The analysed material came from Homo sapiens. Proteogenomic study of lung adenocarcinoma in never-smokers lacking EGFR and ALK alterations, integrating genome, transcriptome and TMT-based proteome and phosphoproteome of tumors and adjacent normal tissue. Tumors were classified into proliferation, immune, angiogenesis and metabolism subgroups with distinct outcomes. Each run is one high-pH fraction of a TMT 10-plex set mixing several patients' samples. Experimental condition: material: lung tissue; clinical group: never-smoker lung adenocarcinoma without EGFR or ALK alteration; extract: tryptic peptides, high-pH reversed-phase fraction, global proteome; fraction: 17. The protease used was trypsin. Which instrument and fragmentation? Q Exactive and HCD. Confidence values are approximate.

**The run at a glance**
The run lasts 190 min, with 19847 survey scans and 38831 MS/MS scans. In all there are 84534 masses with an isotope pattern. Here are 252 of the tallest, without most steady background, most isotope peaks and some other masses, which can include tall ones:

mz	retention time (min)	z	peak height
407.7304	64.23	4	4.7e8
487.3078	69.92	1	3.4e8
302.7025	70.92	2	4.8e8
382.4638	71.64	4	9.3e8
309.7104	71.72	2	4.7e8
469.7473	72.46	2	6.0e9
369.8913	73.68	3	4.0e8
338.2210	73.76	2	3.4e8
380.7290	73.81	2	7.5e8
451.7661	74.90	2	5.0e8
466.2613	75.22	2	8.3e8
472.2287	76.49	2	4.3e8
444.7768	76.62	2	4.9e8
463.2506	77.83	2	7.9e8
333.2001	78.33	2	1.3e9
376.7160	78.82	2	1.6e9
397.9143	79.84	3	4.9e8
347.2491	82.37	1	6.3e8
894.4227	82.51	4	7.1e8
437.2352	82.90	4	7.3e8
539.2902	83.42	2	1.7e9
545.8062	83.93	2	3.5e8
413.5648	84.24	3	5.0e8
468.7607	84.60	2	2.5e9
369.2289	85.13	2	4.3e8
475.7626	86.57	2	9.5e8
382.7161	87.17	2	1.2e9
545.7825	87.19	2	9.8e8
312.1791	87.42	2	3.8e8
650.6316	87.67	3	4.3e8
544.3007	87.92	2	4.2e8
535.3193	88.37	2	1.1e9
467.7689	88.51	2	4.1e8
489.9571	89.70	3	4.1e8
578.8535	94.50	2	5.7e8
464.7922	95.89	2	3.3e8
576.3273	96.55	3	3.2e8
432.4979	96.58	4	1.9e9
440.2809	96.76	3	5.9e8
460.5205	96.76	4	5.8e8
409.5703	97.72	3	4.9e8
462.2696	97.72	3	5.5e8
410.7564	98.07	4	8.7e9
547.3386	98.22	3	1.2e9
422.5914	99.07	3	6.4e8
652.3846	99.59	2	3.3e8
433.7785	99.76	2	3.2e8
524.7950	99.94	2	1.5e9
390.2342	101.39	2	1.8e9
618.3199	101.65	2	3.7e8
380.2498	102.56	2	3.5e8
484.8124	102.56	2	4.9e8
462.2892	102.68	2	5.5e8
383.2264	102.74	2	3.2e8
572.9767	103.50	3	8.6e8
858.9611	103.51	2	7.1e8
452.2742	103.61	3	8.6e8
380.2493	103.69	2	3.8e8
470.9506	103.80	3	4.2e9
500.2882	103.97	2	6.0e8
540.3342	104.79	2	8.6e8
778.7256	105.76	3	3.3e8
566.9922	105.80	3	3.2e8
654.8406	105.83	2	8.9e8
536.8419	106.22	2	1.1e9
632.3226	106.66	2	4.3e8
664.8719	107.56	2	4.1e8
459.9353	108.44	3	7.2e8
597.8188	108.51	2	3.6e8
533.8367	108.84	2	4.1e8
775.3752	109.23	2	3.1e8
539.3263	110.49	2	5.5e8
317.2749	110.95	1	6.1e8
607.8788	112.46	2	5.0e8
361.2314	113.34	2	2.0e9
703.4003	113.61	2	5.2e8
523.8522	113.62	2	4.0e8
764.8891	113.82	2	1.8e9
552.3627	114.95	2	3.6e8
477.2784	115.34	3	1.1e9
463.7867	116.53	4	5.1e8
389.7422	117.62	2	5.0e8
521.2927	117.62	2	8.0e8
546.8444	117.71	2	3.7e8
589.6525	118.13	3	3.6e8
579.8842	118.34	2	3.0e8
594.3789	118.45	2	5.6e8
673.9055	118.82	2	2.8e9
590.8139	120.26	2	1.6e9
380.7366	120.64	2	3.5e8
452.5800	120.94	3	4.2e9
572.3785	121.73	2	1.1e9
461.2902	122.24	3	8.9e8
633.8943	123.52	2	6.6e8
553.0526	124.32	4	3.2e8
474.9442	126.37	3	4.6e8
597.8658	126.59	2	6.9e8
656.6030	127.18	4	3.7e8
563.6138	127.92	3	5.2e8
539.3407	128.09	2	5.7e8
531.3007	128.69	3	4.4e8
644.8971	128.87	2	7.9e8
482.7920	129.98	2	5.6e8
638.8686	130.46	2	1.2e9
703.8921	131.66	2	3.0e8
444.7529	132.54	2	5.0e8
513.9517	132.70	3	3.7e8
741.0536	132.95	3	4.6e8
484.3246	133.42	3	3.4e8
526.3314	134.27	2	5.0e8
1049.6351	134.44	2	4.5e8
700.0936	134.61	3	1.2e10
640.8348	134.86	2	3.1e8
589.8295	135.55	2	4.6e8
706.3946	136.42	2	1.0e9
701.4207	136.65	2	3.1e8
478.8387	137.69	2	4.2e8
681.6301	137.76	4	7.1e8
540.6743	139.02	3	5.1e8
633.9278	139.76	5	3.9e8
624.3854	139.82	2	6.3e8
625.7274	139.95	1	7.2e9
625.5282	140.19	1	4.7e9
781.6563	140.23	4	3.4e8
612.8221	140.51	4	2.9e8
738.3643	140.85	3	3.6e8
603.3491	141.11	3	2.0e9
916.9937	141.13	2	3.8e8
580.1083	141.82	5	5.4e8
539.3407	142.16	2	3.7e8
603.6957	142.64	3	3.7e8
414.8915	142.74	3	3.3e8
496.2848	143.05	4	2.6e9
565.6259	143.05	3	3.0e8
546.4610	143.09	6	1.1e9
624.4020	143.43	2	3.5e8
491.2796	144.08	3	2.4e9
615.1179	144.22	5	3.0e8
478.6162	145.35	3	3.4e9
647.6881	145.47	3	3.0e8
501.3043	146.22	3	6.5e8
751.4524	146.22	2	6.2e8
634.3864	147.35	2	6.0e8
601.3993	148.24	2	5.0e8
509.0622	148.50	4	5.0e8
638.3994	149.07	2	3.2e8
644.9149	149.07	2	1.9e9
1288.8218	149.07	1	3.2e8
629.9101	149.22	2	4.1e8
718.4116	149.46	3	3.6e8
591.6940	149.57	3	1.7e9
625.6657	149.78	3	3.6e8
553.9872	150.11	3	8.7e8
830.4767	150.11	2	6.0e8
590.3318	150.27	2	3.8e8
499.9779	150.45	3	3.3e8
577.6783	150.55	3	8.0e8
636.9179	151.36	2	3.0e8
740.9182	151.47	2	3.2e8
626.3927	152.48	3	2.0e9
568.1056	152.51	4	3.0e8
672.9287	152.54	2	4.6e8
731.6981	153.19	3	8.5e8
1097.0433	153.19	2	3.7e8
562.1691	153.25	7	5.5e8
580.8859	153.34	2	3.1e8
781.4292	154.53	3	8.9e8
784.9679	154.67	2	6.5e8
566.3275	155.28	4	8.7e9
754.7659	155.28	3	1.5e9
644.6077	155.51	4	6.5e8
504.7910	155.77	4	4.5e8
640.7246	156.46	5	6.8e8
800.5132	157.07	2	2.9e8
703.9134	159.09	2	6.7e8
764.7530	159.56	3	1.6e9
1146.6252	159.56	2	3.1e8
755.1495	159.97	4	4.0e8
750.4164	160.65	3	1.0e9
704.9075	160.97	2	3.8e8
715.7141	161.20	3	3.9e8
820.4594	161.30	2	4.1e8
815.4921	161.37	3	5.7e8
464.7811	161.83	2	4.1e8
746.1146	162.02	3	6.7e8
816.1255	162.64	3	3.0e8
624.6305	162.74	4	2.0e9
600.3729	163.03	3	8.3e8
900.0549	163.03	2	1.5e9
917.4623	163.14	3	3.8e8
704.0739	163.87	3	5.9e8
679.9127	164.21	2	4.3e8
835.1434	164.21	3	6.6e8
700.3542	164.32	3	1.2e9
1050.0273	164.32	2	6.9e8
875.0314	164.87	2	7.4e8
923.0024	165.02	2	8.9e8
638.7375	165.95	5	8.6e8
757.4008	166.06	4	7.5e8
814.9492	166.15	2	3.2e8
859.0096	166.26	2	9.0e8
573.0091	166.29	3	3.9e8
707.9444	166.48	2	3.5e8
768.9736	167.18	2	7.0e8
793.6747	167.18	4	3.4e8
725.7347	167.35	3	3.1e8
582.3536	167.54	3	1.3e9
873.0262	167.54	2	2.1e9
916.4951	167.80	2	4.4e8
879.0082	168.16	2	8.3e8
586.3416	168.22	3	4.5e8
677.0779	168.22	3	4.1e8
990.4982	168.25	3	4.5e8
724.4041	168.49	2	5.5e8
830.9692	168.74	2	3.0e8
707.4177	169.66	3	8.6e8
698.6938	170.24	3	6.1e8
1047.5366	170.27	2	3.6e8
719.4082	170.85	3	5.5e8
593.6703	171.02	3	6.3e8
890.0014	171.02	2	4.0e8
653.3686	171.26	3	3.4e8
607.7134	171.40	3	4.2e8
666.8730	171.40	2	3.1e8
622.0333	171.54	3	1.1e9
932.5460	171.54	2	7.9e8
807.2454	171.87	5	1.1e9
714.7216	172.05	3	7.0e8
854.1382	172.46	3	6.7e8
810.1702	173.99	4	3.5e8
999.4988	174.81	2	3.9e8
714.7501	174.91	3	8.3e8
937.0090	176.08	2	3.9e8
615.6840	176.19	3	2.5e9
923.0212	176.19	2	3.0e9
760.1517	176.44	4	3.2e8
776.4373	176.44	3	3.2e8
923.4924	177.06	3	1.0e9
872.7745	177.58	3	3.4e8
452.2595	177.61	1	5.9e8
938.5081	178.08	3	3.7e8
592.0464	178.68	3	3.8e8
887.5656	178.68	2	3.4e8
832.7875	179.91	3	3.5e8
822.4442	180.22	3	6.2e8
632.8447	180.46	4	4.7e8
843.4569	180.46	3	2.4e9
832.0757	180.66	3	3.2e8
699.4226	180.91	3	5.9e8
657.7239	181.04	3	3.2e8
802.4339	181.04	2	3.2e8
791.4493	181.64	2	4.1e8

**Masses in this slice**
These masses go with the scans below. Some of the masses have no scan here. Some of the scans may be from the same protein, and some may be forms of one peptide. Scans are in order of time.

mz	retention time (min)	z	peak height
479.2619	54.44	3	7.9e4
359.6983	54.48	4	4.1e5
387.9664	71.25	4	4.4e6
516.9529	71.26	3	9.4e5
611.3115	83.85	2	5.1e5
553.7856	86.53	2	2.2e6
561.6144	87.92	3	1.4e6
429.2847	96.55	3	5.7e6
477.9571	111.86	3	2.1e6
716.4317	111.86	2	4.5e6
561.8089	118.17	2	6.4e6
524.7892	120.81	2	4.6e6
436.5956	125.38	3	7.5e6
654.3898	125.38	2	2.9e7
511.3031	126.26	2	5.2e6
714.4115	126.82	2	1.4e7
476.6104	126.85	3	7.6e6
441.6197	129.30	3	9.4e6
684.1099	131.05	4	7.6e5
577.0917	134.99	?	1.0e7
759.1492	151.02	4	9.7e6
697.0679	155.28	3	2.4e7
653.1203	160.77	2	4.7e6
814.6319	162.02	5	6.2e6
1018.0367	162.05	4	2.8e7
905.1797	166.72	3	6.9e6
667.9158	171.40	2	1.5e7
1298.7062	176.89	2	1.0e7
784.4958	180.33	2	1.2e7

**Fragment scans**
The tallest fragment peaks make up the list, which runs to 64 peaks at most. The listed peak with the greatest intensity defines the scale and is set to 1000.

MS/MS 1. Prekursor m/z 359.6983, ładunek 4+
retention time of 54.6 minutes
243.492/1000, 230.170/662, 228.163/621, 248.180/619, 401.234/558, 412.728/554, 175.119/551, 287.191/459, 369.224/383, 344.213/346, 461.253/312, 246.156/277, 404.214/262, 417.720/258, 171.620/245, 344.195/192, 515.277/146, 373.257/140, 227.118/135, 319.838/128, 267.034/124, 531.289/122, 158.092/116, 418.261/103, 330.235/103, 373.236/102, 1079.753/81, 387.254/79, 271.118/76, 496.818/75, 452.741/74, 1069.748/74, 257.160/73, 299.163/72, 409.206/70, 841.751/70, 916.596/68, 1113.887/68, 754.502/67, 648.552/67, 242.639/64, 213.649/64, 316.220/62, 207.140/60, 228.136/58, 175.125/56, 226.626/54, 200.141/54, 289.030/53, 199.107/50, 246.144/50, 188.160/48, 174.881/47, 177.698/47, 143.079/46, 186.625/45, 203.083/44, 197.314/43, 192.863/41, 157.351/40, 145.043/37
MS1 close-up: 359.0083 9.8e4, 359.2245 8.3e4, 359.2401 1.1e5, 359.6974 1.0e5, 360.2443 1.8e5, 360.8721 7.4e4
Fragment ions:
ion	m/z
y1	175.119
y4	531.289
y5²⁺	344.195
y6²⁺	412.728
y7²⁺	461.253
b1	344.213
b2	401.234
b3	515.277
y1-NH3	158.092
y6-NH3²⁺	404.214
y7-NH3²⁺	452.741
a1	316.220
a2	373.236
intact tag	230.170
Interpretation: (+229.16)-NGNPHRENLR (confident, 99%)

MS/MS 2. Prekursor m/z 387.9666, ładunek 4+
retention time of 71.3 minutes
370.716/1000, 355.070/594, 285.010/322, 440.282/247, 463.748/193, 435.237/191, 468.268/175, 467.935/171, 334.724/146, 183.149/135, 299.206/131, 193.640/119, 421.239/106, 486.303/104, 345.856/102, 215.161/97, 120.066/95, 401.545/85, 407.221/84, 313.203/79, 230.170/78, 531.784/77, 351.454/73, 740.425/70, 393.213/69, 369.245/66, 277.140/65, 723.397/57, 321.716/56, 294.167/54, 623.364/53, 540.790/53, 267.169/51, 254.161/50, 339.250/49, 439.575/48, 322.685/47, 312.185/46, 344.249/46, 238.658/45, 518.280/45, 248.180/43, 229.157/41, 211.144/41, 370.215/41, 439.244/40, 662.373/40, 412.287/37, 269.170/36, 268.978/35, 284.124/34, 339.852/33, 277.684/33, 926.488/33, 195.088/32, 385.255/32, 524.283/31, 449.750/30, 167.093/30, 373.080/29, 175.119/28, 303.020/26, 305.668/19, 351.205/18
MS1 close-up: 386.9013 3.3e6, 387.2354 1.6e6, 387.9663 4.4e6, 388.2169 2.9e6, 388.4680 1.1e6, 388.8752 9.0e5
Fragment ions:
ion	m/z
y1	120.066
y4	486.303
y5	623.364
y5²⁺	312.185
b1²⁺	193.640
b2²⁺	229.157
b3²⁺	277.684
b4²⁺	313.203
b5	740.425
b5²⁺	370.716
b6²⁺	435.237
b7	926.488
b7²⁺	463.748
b9³⁺	407.221
b10³⁺	439.575
y6-H2O	662.373
b2-NH3	440.282
b3-NH3²⁺	269.170
b5-NH3	723.397
internal GH-CO	167.093
internal PL-CO	183.149
internal GH	195.088
internal PL	211.144
internal RP	254.161
internal PAD	284.124
internal HR	294.167
intact tag	230.170
Interpretation: (+229.16)-RAPADEGHRPLT (confident, 99%)

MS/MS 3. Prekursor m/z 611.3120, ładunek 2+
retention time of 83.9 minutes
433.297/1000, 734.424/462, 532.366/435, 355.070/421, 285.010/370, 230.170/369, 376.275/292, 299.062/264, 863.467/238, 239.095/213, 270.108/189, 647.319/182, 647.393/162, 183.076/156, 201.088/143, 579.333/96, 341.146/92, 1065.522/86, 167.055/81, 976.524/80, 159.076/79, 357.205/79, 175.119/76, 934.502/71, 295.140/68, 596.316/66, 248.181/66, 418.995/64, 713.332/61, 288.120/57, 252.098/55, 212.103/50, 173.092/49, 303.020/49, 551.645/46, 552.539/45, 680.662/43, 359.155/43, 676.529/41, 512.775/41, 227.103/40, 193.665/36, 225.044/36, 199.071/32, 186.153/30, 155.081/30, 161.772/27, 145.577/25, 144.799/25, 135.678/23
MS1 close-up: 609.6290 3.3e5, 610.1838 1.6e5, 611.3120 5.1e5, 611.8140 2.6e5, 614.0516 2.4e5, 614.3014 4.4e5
Fragment ions:
ion	m/z
y1	376.275
y2	433.297
y3	532.366
y4	647.393
y5	734.424
y6	863.467
y7	934.502
b2	201.088
b3	288.120
b4	359.155
b2-H2O	183.076
b3-H2O	270.108
b4-H2O	341.146
a2	173.092
internal AS	159.076
intact tag	230.170
Interpretation: EASAESDVGK(+229.16) (confident, 99%)

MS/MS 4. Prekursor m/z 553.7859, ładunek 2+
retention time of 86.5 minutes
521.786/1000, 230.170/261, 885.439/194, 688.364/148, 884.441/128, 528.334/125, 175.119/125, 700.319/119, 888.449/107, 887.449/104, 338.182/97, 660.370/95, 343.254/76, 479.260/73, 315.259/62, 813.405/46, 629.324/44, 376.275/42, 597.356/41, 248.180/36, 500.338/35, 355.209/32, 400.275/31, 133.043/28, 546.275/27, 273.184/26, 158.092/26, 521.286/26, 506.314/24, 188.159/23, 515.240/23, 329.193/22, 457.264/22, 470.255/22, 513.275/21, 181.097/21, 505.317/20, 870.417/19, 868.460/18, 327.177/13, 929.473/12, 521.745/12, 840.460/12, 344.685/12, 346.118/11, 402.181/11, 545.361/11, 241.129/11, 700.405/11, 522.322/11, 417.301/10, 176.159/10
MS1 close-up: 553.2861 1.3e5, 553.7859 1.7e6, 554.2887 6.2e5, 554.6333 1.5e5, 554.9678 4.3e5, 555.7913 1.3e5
Fragment ions:
ion	m/z
y1	175.119
b1	343.254
b2	400.275
b3	528.334
b4	688.364
y1-NH3	158.092
y3-CH4SO	355.209
y3-NH3	402.181
y4-CH4SO	515.240
y6-CH4SO	700.319
b6-CH4SO	868.460
a1	315.259
a3	500.338
a4	660.370
precursor-CH4SO²⁺	521.786
imm C(cam)	133.043
intact tag	230.170
Interpretation: (+229.16)-IGQC(+57.02)PM(+15.99)R (probable, 95%)

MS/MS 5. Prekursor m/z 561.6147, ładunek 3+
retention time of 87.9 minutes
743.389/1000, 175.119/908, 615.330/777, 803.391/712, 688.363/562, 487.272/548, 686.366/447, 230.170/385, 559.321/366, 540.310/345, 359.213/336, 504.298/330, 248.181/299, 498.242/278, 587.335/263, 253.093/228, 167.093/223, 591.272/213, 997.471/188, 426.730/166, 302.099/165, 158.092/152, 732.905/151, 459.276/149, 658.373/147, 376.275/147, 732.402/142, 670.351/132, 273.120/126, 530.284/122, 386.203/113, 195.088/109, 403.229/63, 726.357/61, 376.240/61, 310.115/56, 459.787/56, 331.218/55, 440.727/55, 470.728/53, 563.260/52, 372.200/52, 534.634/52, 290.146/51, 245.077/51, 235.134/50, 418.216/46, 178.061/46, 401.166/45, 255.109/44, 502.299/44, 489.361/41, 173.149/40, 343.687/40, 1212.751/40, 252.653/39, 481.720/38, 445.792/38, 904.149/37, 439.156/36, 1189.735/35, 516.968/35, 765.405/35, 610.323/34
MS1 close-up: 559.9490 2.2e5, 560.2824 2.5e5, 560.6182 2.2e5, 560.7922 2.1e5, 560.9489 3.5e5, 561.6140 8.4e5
Fragment ions:
ion	m/z
y1	175.119
y2	290.146
y3	403.229
y4	502.299
y5	559.321
y6	688.363
y7	803.391
y8²⁺	470.728
y9	997.471
b1	359.213
b2	487.272
b3	615.330
b4	686.366
b5	743.389
b6²⁺	440.727
b7²⁺	498.242
b9²⁺	591.272
y1-NH3	158.092
y2-NH3	273.120
y3-NH3	386.203
y6-H2O	670.351
b5-NH3	726.357
a1	331.218
a2	459.276
a3	587.335
a4	658.373
internal GH-CO	167.093
internal GH	195.088
internal DE	245.077
internal HD	253.093
internal DEG	302.099
internal GHD	310.115
internal DEGV	401.166
internal GHDE	439.156
intact tag	230.170
Interpretation: (+229.16)-EQQAGHDEGVLDR (confident, 99%)

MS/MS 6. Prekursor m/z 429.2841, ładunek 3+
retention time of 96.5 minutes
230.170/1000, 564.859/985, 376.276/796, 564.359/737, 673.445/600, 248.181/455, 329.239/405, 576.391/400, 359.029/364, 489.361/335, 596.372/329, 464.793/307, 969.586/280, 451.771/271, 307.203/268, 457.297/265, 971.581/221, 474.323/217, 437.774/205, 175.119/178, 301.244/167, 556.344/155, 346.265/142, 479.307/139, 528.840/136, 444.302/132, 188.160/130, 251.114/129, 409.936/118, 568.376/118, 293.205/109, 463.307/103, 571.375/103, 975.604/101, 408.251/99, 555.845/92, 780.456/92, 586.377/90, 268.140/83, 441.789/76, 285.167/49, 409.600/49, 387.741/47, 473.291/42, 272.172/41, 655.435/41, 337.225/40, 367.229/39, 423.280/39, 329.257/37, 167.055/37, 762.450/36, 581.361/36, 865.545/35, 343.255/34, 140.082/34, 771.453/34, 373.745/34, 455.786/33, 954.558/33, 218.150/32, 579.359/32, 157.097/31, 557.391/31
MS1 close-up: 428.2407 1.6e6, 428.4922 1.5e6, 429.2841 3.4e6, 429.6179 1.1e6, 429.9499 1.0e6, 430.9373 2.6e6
Fragment ions:
ion	m/z
y1	376.276
y2	489.361
y3	576.391
y4	673.445
y4²⁺	337.225
y6²⁺	479.307
b1	329.239
b2	457.297
b3²⁺	307.203
b6²⁺	455.786
y4-H2O	655.435
b3-NH3	596.372
b5-NH3	780.456
a1	301.244
precursor-H2O³⁺	423.280
intact tag	230.170
Interpretation: (+229.16)-VQRPSLK(+229.16) (confident, 99%)

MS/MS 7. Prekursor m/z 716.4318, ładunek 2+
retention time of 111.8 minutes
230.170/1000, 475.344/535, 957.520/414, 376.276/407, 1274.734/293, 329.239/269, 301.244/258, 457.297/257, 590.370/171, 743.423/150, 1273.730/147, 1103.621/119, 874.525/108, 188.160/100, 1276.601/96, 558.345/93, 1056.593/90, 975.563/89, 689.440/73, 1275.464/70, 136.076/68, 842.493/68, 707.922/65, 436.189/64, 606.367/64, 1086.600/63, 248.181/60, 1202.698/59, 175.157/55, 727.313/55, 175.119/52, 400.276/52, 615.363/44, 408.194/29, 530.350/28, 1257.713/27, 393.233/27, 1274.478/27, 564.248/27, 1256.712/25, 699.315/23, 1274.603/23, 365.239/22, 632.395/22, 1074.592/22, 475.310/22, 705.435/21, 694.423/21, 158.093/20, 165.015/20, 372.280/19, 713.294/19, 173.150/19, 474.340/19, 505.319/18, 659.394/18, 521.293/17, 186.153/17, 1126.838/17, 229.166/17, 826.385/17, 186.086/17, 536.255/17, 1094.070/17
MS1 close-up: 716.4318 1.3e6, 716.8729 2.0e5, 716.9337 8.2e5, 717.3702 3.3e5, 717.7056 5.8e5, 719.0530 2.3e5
Fragment ions:
ion	m/z
y1	376.276
y2	475.344
y3	590.370
y4	689.440
y6	874.525
y7	975.563
y8	1103.621
b1	329.239
b2	457.297
b3	558.345
b4	615.363
b5	743.423
b6	842.493
b7	957.520
b8	1056.593
y8-NH3	1086.600
a1	301.244
a3	530.350
precursor-NH3²⁺	707.922
internal GQ-CO	158.093
internal GQ	186.086
intact tag	230.170
Interpretation: (+229.16)-VQTGQVDVK(+229.16) (confident, 99%)

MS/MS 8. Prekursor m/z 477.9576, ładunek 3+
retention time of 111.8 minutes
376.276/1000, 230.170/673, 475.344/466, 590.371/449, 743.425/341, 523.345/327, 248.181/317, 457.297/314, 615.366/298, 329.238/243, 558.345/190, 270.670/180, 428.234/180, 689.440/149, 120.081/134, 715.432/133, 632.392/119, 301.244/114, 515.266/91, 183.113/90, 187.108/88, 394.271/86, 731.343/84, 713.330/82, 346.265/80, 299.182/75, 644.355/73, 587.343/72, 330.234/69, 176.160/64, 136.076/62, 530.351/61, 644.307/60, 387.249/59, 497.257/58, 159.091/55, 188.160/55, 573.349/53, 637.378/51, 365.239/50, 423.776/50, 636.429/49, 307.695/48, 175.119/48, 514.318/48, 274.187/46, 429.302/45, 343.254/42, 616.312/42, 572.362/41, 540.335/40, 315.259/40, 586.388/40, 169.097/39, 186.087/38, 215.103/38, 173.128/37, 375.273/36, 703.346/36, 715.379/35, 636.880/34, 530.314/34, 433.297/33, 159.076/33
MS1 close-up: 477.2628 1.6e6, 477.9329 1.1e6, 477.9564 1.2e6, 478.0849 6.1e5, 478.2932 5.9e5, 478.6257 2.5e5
Same neutral mass as scan 7, at another charge and at about the same time. The peaks in common include that scan's b2, b3, b4, b5, y1, y2, y3 and y4.
Fragment ions:
ion	m/z
y1	376.276
y2	475.344
y3	590.371
y4	689.440
b1	329.238
b2	457.297
b3	558.345
b4	615.366
b5	743.425
y3-H2O	572.362
y3-NH3	573.349
b3-H2O	540.335
a1	301.244
a2	429.302
a3	530.351
a5	715.432
internal TG	159.076
internal GQ	186.087
internal VD-CO	187.108
internal VD	215.103
intact tag	230.170
Interpretation: (+229.16)-VQTGQVDVK(+229.16) (confident, 99%)

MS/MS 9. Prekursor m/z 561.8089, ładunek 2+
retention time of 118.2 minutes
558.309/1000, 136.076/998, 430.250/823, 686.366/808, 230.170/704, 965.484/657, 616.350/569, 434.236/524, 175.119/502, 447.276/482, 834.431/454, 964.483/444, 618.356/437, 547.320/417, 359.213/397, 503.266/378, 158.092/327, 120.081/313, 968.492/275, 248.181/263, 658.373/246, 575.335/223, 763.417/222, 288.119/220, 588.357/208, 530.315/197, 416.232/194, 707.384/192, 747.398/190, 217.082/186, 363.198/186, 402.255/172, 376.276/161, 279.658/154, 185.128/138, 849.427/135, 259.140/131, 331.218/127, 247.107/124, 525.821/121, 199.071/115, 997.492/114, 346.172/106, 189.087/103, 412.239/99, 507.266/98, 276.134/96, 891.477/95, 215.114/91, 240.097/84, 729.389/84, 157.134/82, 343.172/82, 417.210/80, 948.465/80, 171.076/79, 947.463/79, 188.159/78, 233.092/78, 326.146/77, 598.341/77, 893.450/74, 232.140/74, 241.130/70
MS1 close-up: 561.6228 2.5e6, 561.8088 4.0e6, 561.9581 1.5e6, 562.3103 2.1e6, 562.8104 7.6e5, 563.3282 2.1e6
Fragment ions:
ion	m/z
y1	175.119
y2	232.140
y4	507.266
y6	707.384
b2	416.232
b3	503.266
b4	616.350
b5	763.417
b6	891.477
y1-NH3	158.092
y2-NH3	215.114
y3-NH3	343.172
b4-H2O	598.341
a4	588.357
imm F	120.081
intact tag	230.170
Interpretation: (+229.16)-GESLFQGR (confident, 99%)

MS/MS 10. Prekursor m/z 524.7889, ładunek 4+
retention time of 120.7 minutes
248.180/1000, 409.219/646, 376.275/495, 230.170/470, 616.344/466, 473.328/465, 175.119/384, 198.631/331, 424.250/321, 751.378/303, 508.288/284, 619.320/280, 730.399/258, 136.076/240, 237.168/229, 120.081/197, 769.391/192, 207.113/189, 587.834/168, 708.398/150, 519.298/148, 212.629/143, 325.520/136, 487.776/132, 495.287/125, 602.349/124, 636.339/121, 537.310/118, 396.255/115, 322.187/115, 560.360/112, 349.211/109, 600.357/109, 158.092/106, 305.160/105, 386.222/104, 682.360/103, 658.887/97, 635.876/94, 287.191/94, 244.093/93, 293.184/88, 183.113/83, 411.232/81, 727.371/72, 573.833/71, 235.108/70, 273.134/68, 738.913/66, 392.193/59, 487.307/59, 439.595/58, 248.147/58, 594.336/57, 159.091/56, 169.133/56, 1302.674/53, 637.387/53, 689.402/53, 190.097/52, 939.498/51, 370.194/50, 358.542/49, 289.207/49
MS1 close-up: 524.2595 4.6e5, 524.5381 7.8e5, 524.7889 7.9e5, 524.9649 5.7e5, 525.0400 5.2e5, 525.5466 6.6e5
Fragment ions: nothing assigned
Interpretation: unidentified

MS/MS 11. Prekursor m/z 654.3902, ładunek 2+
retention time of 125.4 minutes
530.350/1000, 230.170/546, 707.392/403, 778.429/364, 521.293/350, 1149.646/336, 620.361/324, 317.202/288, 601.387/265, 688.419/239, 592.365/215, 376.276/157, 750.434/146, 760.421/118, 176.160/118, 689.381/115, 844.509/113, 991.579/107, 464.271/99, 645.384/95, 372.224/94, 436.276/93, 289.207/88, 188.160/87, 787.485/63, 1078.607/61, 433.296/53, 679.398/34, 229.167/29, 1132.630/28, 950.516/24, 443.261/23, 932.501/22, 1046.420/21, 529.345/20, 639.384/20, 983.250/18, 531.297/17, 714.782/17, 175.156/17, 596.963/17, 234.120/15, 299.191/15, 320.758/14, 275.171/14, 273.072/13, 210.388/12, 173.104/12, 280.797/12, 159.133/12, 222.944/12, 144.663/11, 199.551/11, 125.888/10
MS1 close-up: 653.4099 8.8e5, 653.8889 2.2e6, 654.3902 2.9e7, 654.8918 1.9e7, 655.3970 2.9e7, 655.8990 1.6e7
Fragment ions:
ion	m/z
y1	376.276
y2	433.296
y3	530.350
y4	601.387
y5	688.419
y6	787.485
y7	844.509
y8	991.579
b1	317.202
b2	464.271
b3	521.293
b4	620.361
b5	707.392
b6	778.429
b8	932.501
b5-H2O	689.381
b6-H2O	760.421
a1	289.207
a2	436.276
a4	592.365
a5	679.398
a6	750.434
precursor-H2O²⁺	645.384
intact tag	230.170
Interpretation: (+229.16)-SFGVSAPGK(+229.16) (confident, 99%)

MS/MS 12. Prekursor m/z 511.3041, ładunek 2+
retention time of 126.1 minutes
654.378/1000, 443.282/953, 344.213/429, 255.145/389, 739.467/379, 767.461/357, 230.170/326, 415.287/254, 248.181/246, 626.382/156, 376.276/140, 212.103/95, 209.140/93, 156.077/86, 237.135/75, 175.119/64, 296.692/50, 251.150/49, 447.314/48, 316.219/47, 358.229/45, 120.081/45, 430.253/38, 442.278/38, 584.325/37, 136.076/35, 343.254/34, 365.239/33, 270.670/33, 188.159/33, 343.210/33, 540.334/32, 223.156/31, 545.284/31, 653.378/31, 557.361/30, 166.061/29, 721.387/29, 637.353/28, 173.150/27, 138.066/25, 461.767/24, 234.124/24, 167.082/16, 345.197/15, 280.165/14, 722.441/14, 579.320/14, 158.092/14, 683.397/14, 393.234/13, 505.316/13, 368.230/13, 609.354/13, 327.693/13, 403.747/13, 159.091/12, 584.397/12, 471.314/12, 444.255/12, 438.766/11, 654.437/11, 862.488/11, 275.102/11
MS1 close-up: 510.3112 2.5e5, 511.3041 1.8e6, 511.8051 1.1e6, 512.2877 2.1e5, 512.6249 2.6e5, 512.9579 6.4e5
Fragment ions:
ion	m/z
y2	255.145
y3	368.230
y5	579.320
b1	344.213
b2	443.282
b3	540.334
b4	654.378
b5	767.461
y2-H2O	237.135
b4-NH3	637.353
b6-NH3²⁺	444.255
a1	316.219
a2	415.287
a4	626.382
a5	739.467
internal PN	212.103
internal LH-CO	223.156
internal LH	251.150
intact tag	230.170
Interpretation: (+229.16)-NVPNLHV (probable, 90%)

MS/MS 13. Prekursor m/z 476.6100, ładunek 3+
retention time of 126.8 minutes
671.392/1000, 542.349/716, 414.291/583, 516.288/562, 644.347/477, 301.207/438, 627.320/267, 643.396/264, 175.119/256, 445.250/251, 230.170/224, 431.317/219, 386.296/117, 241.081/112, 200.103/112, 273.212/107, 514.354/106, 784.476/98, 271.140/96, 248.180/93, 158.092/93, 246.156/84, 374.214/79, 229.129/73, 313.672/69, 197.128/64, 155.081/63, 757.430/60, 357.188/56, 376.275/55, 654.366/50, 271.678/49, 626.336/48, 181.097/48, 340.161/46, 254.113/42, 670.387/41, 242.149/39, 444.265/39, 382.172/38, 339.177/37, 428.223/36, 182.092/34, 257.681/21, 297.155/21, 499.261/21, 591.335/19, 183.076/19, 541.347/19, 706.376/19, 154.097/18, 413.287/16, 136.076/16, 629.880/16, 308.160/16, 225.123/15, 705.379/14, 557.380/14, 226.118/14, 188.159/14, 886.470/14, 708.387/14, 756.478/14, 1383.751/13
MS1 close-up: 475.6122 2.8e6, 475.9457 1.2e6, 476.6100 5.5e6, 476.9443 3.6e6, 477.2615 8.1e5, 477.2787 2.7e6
Fragment ions:
ion	m/z
y1	175.119
y2	246.156
y3	374.214
y4	445.250
y5	516.288
y6	644.347
y7	757.430
y8	886.470
b1	301.207
b2	414.291
b3	542.349
b4	671.392
b5	784.476
y1-NH3	158.092
y2-NH3	229.129
y3-NH3	357.188
y4-NH3	428.223
y5-NH3	499.261
y6-NH3	627.320
b4-NH3	654.366
a1	273.212
a2	386.296
a3	514.354
a4	643.396
a5	756.478
internal QA	200.103
internal LQ	242.149
internal QAA	271.140
intact tag	230.170
Interpretation: (+229.16)-ALQELQAAQAR (confident, 99%)

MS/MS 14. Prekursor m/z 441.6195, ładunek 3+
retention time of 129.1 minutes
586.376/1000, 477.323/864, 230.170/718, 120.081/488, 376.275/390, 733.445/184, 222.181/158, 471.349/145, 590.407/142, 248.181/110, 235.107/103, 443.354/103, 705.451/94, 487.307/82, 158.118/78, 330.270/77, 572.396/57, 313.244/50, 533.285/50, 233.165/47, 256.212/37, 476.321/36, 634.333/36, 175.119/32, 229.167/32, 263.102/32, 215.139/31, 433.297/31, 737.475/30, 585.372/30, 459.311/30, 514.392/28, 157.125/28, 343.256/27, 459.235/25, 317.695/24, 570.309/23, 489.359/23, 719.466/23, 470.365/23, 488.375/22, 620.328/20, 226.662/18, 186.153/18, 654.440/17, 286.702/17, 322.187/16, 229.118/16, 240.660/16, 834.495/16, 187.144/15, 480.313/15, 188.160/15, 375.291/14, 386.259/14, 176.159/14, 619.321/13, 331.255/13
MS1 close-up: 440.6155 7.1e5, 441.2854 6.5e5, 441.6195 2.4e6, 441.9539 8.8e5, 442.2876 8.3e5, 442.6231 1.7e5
Fragment ions:
ion	m/z
y1	376.275
y2	477.323
y3	590.407
y4	737.475
b2	471.349
b3	586.376
b4	733.445
y2-H2O	459.311
y3-H2O	572.396
y3-H2O²⁺	286.702
y4-H2O	719.466
y5-H2O	834.495
a1	330.270
a2	443.354
a4	705.451
internal LT-CO	187.144
internal LT	215.139
internal ID	229.118
internal DF-CO	235.107
internal DF	263.102
imm F	120.081
intact tag	230.170
Interpretation: K(+229.16)IDFLTK(+229.16) (likely, 80%) / other (unlikely, 20%)

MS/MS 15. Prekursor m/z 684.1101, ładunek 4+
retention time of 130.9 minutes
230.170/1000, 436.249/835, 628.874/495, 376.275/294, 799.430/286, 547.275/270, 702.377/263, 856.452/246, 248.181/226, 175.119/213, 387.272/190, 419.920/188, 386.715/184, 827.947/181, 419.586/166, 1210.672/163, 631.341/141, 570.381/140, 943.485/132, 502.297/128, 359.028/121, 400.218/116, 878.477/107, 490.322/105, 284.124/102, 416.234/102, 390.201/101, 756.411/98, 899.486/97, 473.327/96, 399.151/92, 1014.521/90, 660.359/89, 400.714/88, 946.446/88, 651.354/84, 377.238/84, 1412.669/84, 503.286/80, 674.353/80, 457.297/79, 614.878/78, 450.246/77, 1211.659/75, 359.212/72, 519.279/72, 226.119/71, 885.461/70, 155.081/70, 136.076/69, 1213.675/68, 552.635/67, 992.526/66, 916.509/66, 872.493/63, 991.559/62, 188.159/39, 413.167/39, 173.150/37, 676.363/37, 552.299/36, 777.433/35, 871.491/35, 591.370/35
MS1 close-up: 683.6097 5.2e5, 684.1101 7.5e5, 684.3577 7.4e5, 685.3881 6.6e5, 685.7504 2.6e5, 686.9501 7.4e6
Fragment ions:
ion	m/z
y1	175.119
y3	387.272
y4	502.297
y5	631.341
y6	702.377
y7	799.430
y7²⁺	400.218
y8	856.452
y9	943.485
y10	1014.521
y14	1412.669
y15²⁺	885.461
b1	359.212
b2	416.234
b3	547.275
b4	660.359
b7-CH4SO	899.486
a3	519.279
internal GPA	226.119
internal PGE	284.124
internal PGED	399.151
internal PAED	413.167
intact tag	230.170
Interpretation: (+229.16)-EGMLM(+15.99)GVK(+229.16)PGEDASGPAEDLVR picked at isotope +1 (probable, 90%)

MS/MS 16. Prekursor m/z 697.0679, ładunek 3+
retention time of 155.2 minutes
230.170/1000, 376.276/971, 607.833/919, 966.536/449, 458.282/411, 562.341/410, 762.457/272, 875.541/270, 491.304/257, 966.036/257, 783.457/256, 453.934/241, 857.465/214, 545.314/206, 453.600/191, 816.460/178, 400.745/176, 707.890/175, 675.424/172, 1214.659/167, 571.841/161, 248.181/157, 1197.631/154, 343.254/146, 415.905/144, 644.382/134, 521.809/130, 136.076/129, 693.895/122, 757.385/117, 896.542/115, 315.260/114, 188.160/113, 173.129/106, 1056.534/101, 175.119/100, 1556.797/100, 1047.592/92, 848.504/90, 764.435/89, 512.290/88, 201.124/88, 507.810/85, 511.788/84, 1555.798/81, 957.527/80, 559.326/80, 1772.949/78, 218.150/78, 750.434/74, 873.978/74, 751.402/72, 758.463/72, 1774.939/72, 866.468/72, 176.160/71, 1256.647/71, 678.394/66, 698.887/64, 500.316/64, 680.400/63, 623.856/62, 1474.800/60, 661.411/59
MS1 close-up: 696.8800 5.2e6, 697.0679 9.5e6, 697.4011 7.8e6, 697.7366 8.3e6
Fragment ions:
ion	m/z
y1	376.276
y2	491.304
y3	562.341
y4	675.424
y5	762.457
y6	875.541
y8	1047.592
y13²⁺	816.460
y14²⁺	873.978
b1	343.254
b2	458.282
b3	545.314
b4	644.382
b5²⁺	400.745
b7²⁺	521.809
b9	1214.659
b9²⁺	607.833
b11²⁺	707.890
b12²⁺	764.435
b14²⁺	857.465
b5-NH3	783.457
b6-NH3	896.542
b9-NH3	1197.631
b11-H2O²⁺	698.887
a1	315.260
internal LS-CO	173.129
internal LS	201.124
intact tag	230.170
Interpretation: (+229.16)-LDSVRLEGDLSLADK(+229.16) (confident, 99%)

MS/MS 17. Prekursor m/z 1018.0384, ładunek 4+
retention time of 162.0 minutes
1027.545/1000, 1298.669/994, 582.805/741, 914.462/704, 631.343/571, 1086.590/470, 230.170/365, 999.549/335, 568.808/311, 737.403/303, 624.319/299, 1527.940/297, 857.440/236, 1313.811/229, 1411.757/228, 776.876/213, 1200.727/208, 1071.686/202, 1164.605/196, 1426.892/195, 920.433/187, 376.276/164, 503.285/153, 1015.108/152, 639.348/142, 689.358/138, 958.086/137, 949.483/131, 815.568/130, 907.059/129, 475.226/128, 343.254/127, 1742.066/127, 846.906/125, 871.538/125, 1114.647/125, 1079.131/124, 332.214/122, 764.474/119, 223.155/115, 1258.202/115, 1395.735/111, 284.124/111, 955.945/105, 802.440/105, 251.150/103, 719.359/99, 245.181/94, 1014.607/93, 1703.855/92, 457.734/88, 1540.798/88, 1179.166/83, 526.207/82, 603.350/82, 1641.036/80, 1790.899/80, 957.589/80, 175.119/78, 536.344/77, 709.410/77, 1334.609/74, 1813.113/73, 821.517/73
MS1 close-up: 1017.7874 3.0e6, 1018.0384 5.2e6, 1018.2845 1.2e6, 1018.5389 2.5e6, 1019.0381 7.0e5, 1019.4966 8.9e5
Fragment ions:
ion	m/z
y1	376.276
y5	815.568
y7	1071.686
y7²⁺	536.344
y8	1200.727
y9	1313.811
y10	1426.892
y11	1527.940
y11²⁺	764.474
y12	1641.036
y13	1742.066
y13²⁺	871.538
y14	1813.113
y14²⁺	907.059
y15²⁺	957.589
y16²⁺	1014.607
y17²⁺	1079.131
y18²⁺	1114.647
y19²⁺	1179.166
y21²⁺	1258.202
y23²⁺	1395.735
b1	343.254
b2	503.285
b3	631.343
b5	857.440
b6	914.462
b7	1027.545
b8	1164.605
b8²⁺	582.805
b9²⁺	639.348
b10²⁺	719.359
b11²⁺	776.876
b14²⁺	920.433
b15²⁺	955.945
b13-H2O²⁺	846.906
a3	603.350
a7	999.549
internal IH-CO	223.155
internal IH	251.150
internal PEG	284.124
internal HIC(+57.02)D	526.207
intact tag	230.170
y15²⁺ iso1	958.086
y16²⁺ iso1	1015.108
Interpretation: (+229.16)-LC(+57.02)QPEGIHIC(+57.02)DGTEAENTATLTLLEQQGLIRK(+229.16) picked at isotope +2 (confident, 99%)

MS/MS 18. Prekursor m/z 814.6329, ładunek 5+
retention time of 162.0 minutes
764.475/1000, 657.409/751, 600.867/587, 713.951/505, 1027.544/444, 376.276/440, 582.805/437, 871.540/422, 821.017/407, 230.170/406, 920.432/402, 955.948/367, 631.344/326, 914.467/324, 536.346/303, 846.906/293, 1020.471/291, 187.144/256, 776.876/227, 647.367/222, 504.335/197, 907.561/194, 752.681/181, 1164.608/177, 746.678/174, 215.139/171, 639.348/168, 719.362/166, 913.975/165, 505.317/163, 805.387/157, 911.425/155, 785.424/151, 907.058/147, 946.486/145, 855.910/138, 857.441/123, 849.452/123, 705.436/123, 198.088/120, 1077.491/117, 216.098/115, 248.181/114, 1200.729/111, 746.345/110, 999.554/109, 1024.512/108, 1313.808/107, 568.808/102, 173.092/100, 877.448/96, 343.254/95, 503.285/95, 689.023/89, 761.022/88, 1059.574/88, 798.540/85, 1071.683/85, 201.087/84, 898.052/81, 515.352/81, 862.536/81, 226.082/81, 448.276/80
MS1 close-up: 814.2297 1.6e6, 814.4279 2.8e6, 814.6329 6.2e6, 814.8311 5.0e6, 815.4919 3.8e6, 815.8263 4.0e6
Fragment ions:
ion	m/z
y1	376.276
y7	1071.683
y7²⁺	536.346
y8	1200.729
y8²⁺	600.867
y9	1313.808
y9²⁺	657.409
y10²⁺	713.951
y11²⁺	764.475
y12²⁺	821.017
y13²⁺	871.540
y14²⁺	907.058
b1	343.254
b2	503.285
b3	631.344
b5	857.441
b6	914.467
b7	1027.544
b8	1164.608
b8²⁺	582.805
b9²⁺	639.348
b10²⁺	719.362
b11²⁺	776.876
b12²⁺	805.387
b13²⁺	855.910
b14²⁺	920.432
b15²⁺	955.948
b16²⁺	1020.471
b17²⁺	1077.491
y2-NH3	515.352
y5-NH3	798.540
y10-NH3²⁺	705.436
y13-H2O²⁺	862.536
y14-H2O²⁺	898.052
b13-H2O²⁺	846.906
b14-H2O²⁺	911.425
a7	999.554
internal TA	173.092
internal TL-CO	187.144
internal NT-H2O	198.088
internal EA	201.087
internal TL	215.139
internal NT	216.098
intact tag	230.170
y14²⁺ iso1	907.561
Interpretation: (+229.16)-LC(+57.02)QPEGIHIC(+57.02)DGTEAENTATLTLLEQQGLIRK(+229.16) picked at isotope +2 (confident, 99%)

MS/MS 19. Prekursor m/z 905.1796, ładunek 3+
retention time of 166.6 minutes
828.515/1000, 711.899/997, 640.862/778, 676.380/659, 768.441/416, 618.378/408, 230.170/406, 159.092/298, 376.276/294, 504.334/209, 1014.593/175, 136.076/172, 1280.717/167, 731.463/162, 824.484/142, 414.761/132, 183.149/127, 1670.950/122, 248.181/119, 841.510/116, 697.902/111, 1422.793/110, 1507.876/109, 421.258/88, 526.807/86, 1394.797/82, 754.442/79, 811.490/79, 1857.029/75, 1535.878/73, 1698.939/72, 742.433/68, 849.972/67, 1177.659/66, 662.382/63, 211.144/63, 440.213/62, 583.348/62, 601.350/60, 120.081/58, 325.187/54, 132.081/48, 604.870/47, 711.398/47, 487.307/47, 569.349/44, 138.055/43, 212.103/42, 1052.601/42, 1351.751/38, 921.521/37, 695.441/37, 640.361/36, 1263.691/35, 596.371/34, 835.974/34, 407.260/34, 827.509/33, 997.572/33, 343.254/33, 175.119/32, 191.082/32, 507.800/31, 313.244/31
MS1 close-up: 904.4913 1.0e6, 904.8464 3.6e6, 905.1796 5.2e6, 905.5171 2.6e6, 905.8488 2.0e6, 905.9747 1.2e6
Fragment ions:
ion	m/z
y1	376.276
y2	504.334
y3	618.378
y4	731.463
y5	828.515
y5²⁺	414.761
y6	1014.593
y6²⁺	507.800
y7	1177.659
b1	343.254
b5	841.510
b5²⁺	421.258
b7	1052.601
b7²⁺	526.807
b8²⁺	583.348
b9	1280.717
b9²⁺	640.862
b10	1351.751
b10²⁺	676.380
b11	1422.793
b11²⁺	711.899
b12	1535.878
b12²⁺	768.441
b13	1698.939
b13²⁺	849.972
y2-NH3	487.307
y3-NH3	601.350
y5-NH3	811.490
y6-NH3	997.572
b3-NH3	596.371
b4-NH3	695.441
b5-NH3	824.484
b9-NH3	1263.691
a11	1394.797
a12	1507.876
a13	1670.950
internal PL-CO	183.149
internal PL	211.144
internal PN	212.103
internal PNL	325.187
internal VEPN	440.213
imm Y	136.076
imm W	159.092
intact tag	230.170
Interpretation: (+229.16)-LNRVEPNLDAALYWPLNQK(+229.16) picked at isotope +1 (confident, 99%)

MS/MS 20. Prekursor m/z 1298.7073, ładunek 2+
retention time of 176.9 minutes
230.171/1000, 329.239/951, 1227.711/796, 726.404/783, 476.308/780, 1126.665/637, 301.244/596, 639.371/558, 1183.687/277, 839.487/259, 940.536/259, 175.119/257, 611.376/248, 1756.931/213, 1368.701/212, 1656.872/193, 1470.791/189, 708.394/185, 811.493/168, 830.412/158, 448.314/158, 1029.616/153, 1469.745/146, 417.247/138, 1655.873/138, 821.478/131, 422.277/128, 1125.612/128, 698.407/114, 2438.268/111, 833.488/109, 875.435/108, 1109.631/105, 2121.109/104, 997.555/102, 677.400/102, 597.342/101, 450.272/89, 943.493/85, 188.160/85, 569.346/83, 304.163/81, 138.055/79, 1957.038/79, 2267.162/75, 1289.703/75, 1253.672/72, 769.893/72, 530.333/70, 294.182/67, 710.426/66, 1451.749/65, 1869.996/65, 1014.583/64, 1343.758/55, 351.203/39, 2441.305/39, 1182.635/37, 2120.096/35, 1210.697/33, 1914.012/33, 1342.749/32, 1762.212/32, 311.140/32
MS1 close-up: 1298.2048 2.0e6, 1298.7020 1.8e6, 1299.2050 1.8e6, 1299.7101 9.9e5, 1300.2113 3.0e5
Fragment ions:
ion	m/z
y1	175.119
y2	304.163
y3	417.247
y4	530.333
y5	677.400
y7	833.488
y9	1029.616
y10	1126.665
y11	1227.711
y12	1342.749
y14	1470.791
y16	1655.873
y17	1756.931
y18	1869.996
y19	1957.038
y20	2120.096
y21	2267.162
b1	329.239
b2	476.308
b3	639.371
b4	726.404
b5	839.487
b6	940.536
b7	997.555
b8	1125.612
b9	1182.635
b10	1253.672
b11	1368.701
b12	1469.745
y10-NH3	1109.631
y11-NH3	1210.697
b4-H2O	708.394
b5-H2O	821.478
b12-H2O	1451.749
a1	301.244
a2	448.314
a3	611.376
a4	698.407
a5	811.493
precursor-NH3²⁺	1289.703
internal PPV	294.182
internal FY	311.140
internal PPVG	351.203
internal PPVGV	450.272
internal PPVGVF	597.342
intact tag	230.171
y12 iso1	1343.758
y16 iso1	1656.872
y20 iso1	2121.109
Interpretation: (+229.16)-VFYSITGQGADTPPVGVFIIER picked at isotope +1 (confident, 99%)

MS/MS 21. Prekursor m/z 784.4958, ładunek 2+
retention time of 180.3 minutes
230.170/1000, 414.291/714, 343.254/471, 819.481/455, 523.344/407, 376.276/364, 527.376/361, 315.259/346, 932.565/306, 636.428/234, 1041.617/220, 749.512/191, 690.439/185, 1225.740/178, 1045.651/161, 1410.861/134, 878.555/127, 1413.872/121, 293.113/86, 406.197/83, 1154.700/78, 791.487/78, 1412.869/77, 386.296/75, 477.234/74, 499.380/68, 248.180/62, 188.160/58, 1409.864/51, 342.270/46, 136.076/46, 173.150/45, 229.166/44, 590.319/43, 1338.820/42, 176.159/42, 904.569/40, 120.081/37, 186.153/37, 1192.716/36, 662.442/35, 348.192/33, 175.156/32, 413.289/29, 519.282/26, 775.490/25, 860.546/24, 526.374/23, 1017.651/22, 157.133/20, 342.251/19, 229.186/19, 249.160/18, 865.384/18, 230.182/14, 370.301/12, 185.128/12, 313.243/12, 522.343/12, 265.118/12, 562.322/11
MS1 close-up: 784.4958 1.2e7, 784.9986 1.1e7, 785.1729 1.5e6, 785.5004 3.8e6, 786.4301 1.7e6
Fragment ions:
ion	m/z
y1	376.276
y2	523.344
y3	636.428
y4	749.512
y5	878.555
y6	1041.617
y7	1154.700
y8	1225.740
b1	343.254
b2	414.291
b3	527.376
b4	690.439
b5	819.481
b6	932.565
b7	1045.651
b8	1192.716
y5-H2O	860.546
a1	315.259
a2	386.296
a3	499.380
a4	662.442
a5	791.487
a6	904.569
a7	1017.651
precursor-H2O²⁺	775.490
internal AI-CO	157.133
internal AI	185.128
internal YE-CO	265.118
internal YE	293.113
internal AIY	348.192
internal IYE	406.197
internal AIYE	477.234
internal IYEL	519.282
imm F	120.081
imm Y	136.076
intact tag	230.170
Interpretation: (+229.16)-IAIYELLFK(+229.16) (confident, 99%)

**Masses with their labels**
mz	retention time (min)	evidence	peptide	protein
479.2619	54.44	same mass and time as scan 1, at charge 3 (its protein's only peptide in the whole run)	(+229.16)-NGNPHRENLR	ANG (rests on one peptide)
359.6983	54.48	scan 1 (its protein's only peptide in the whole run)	(+229.16)-NGNPHRENLR	ANG (rests on one peptide)
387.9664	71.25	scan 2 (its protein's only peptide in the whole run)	(+229.16)-RAPADEGHRPLT	SMIM13 (rests on one peptide)
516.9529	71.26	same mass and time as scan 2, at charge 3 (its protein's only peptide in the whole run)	(+229.16)-RAPADEGHRPLT	SMIM13 (rests on one peptide)
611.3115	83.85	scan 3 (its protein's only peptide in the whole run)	EASAESDVGK(+229.16)	ITPRID2 (rests on one peptide)
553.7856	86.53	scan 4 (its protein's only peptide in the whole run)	(+229.16)-IGQC(+57.02)PM(+15.99)R	CRYL1 (rests on one peptide)
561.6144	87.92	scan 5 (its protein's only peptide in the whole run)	(+229.16)-EQQAGHDEGVLDR	BMPR2 (rests on one peptide)
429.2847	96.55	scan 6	(+229.16)-VQRPSLK(+229.16)	AHNAK2 (or a close relative)
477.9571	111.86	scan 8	(+229.16)-VQTGQVDVK(+229.16)	AHNAK2
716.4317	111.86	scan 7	(+229.16)-VQTGQVDVK(+229.16)	AHNAK2
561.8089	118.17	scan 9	(+229.16)-GESLFQGR	TACSTD2
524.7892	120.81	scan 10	unassigned	-
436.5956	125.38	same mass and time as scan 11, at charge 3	(+229.16)-SFGVSAPGK(+229.16)	AHNAK2
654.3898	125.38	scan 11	(+229.16)-SFGVSAPGK(+229.16)	AHNAK2
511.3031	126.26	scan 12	(+229.16)-NVPNLHV	RPS10 (or a close relative)
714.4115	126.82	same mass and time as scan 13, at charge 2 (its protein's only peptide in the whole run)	(+229.16)-ALQELQAAQAR	KANK2 (rests on one peptide)
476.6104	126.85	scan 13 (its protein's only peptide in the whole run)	(+229.16)-ALQELQAAQAR	KANK2 (rests on one peptide)
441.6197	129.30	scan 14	K(+229.16)IDFLTK(+229.16) (uncertain)	PFDN5, if the peptide is right
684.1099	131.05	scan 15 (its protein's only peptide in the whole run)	(+229.16)-EGMLM(+15.99)GVK(+229.16)PGEDASGPAEDLVR picked at isotope +1	RAB11FIP1 (rests on one peptide)
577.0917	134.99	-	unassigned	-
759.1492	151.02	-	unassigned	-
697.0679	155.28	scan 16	(+229.16)-LDSVRLEGDLSLADK(+229.16)	AHNAK2
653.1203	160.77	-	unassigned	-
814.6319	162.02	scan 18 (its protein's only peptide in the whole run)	(+229.16)-LC(+57.02)QPEGIHIC(+57.02)DGTEAENTATLTLLEQQGLIRK(+229.16) picked at isotope +2	PCK2 (rests on one peptide)
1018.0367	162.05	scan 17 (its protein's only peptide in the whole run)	(+229.16)-LC(+57.02)QPEGIHIC(+57.02)DGTEAENTATLTLLEQQGLIRK(+229.16) picked at isotope +2	PCK2 (rests on one peptide)
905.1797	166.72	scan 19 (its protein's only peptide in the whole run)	(+229.16)-LNRVEPNLDAALYWPLNQK(+229.16) picked at isotope +1	MMP19 (rests on one peptide)
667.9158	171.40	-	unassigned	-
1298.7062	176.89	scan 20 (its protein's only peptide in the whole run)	(+229.16)-VFYSITGQGADTPPVGVFIIER picked at isotope +1	CDH1 (rests on one peptide)
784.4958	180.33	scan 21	(+229.16)-IAIYELLFK(+229.16)	RPS10

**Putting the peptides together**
- Scans 6, 7, 8, 11 and 16: 4 peptides of Protein AHNAK2 (AHNAK2, Q8IVF2). These scans cover residues 761-767, 842-850, 1800-1814 and 2047-2055 of its 5795 residues. 1 of the peptides could also come from a close relative.
- Scans 12 and 21: 2 peptides of Small ribosomal subunit protein eS10 (RPS10, P46783). These scans cover residues 9-17 and 39-45 of its 165 residues. 1 of the peptides could also come from a close relative.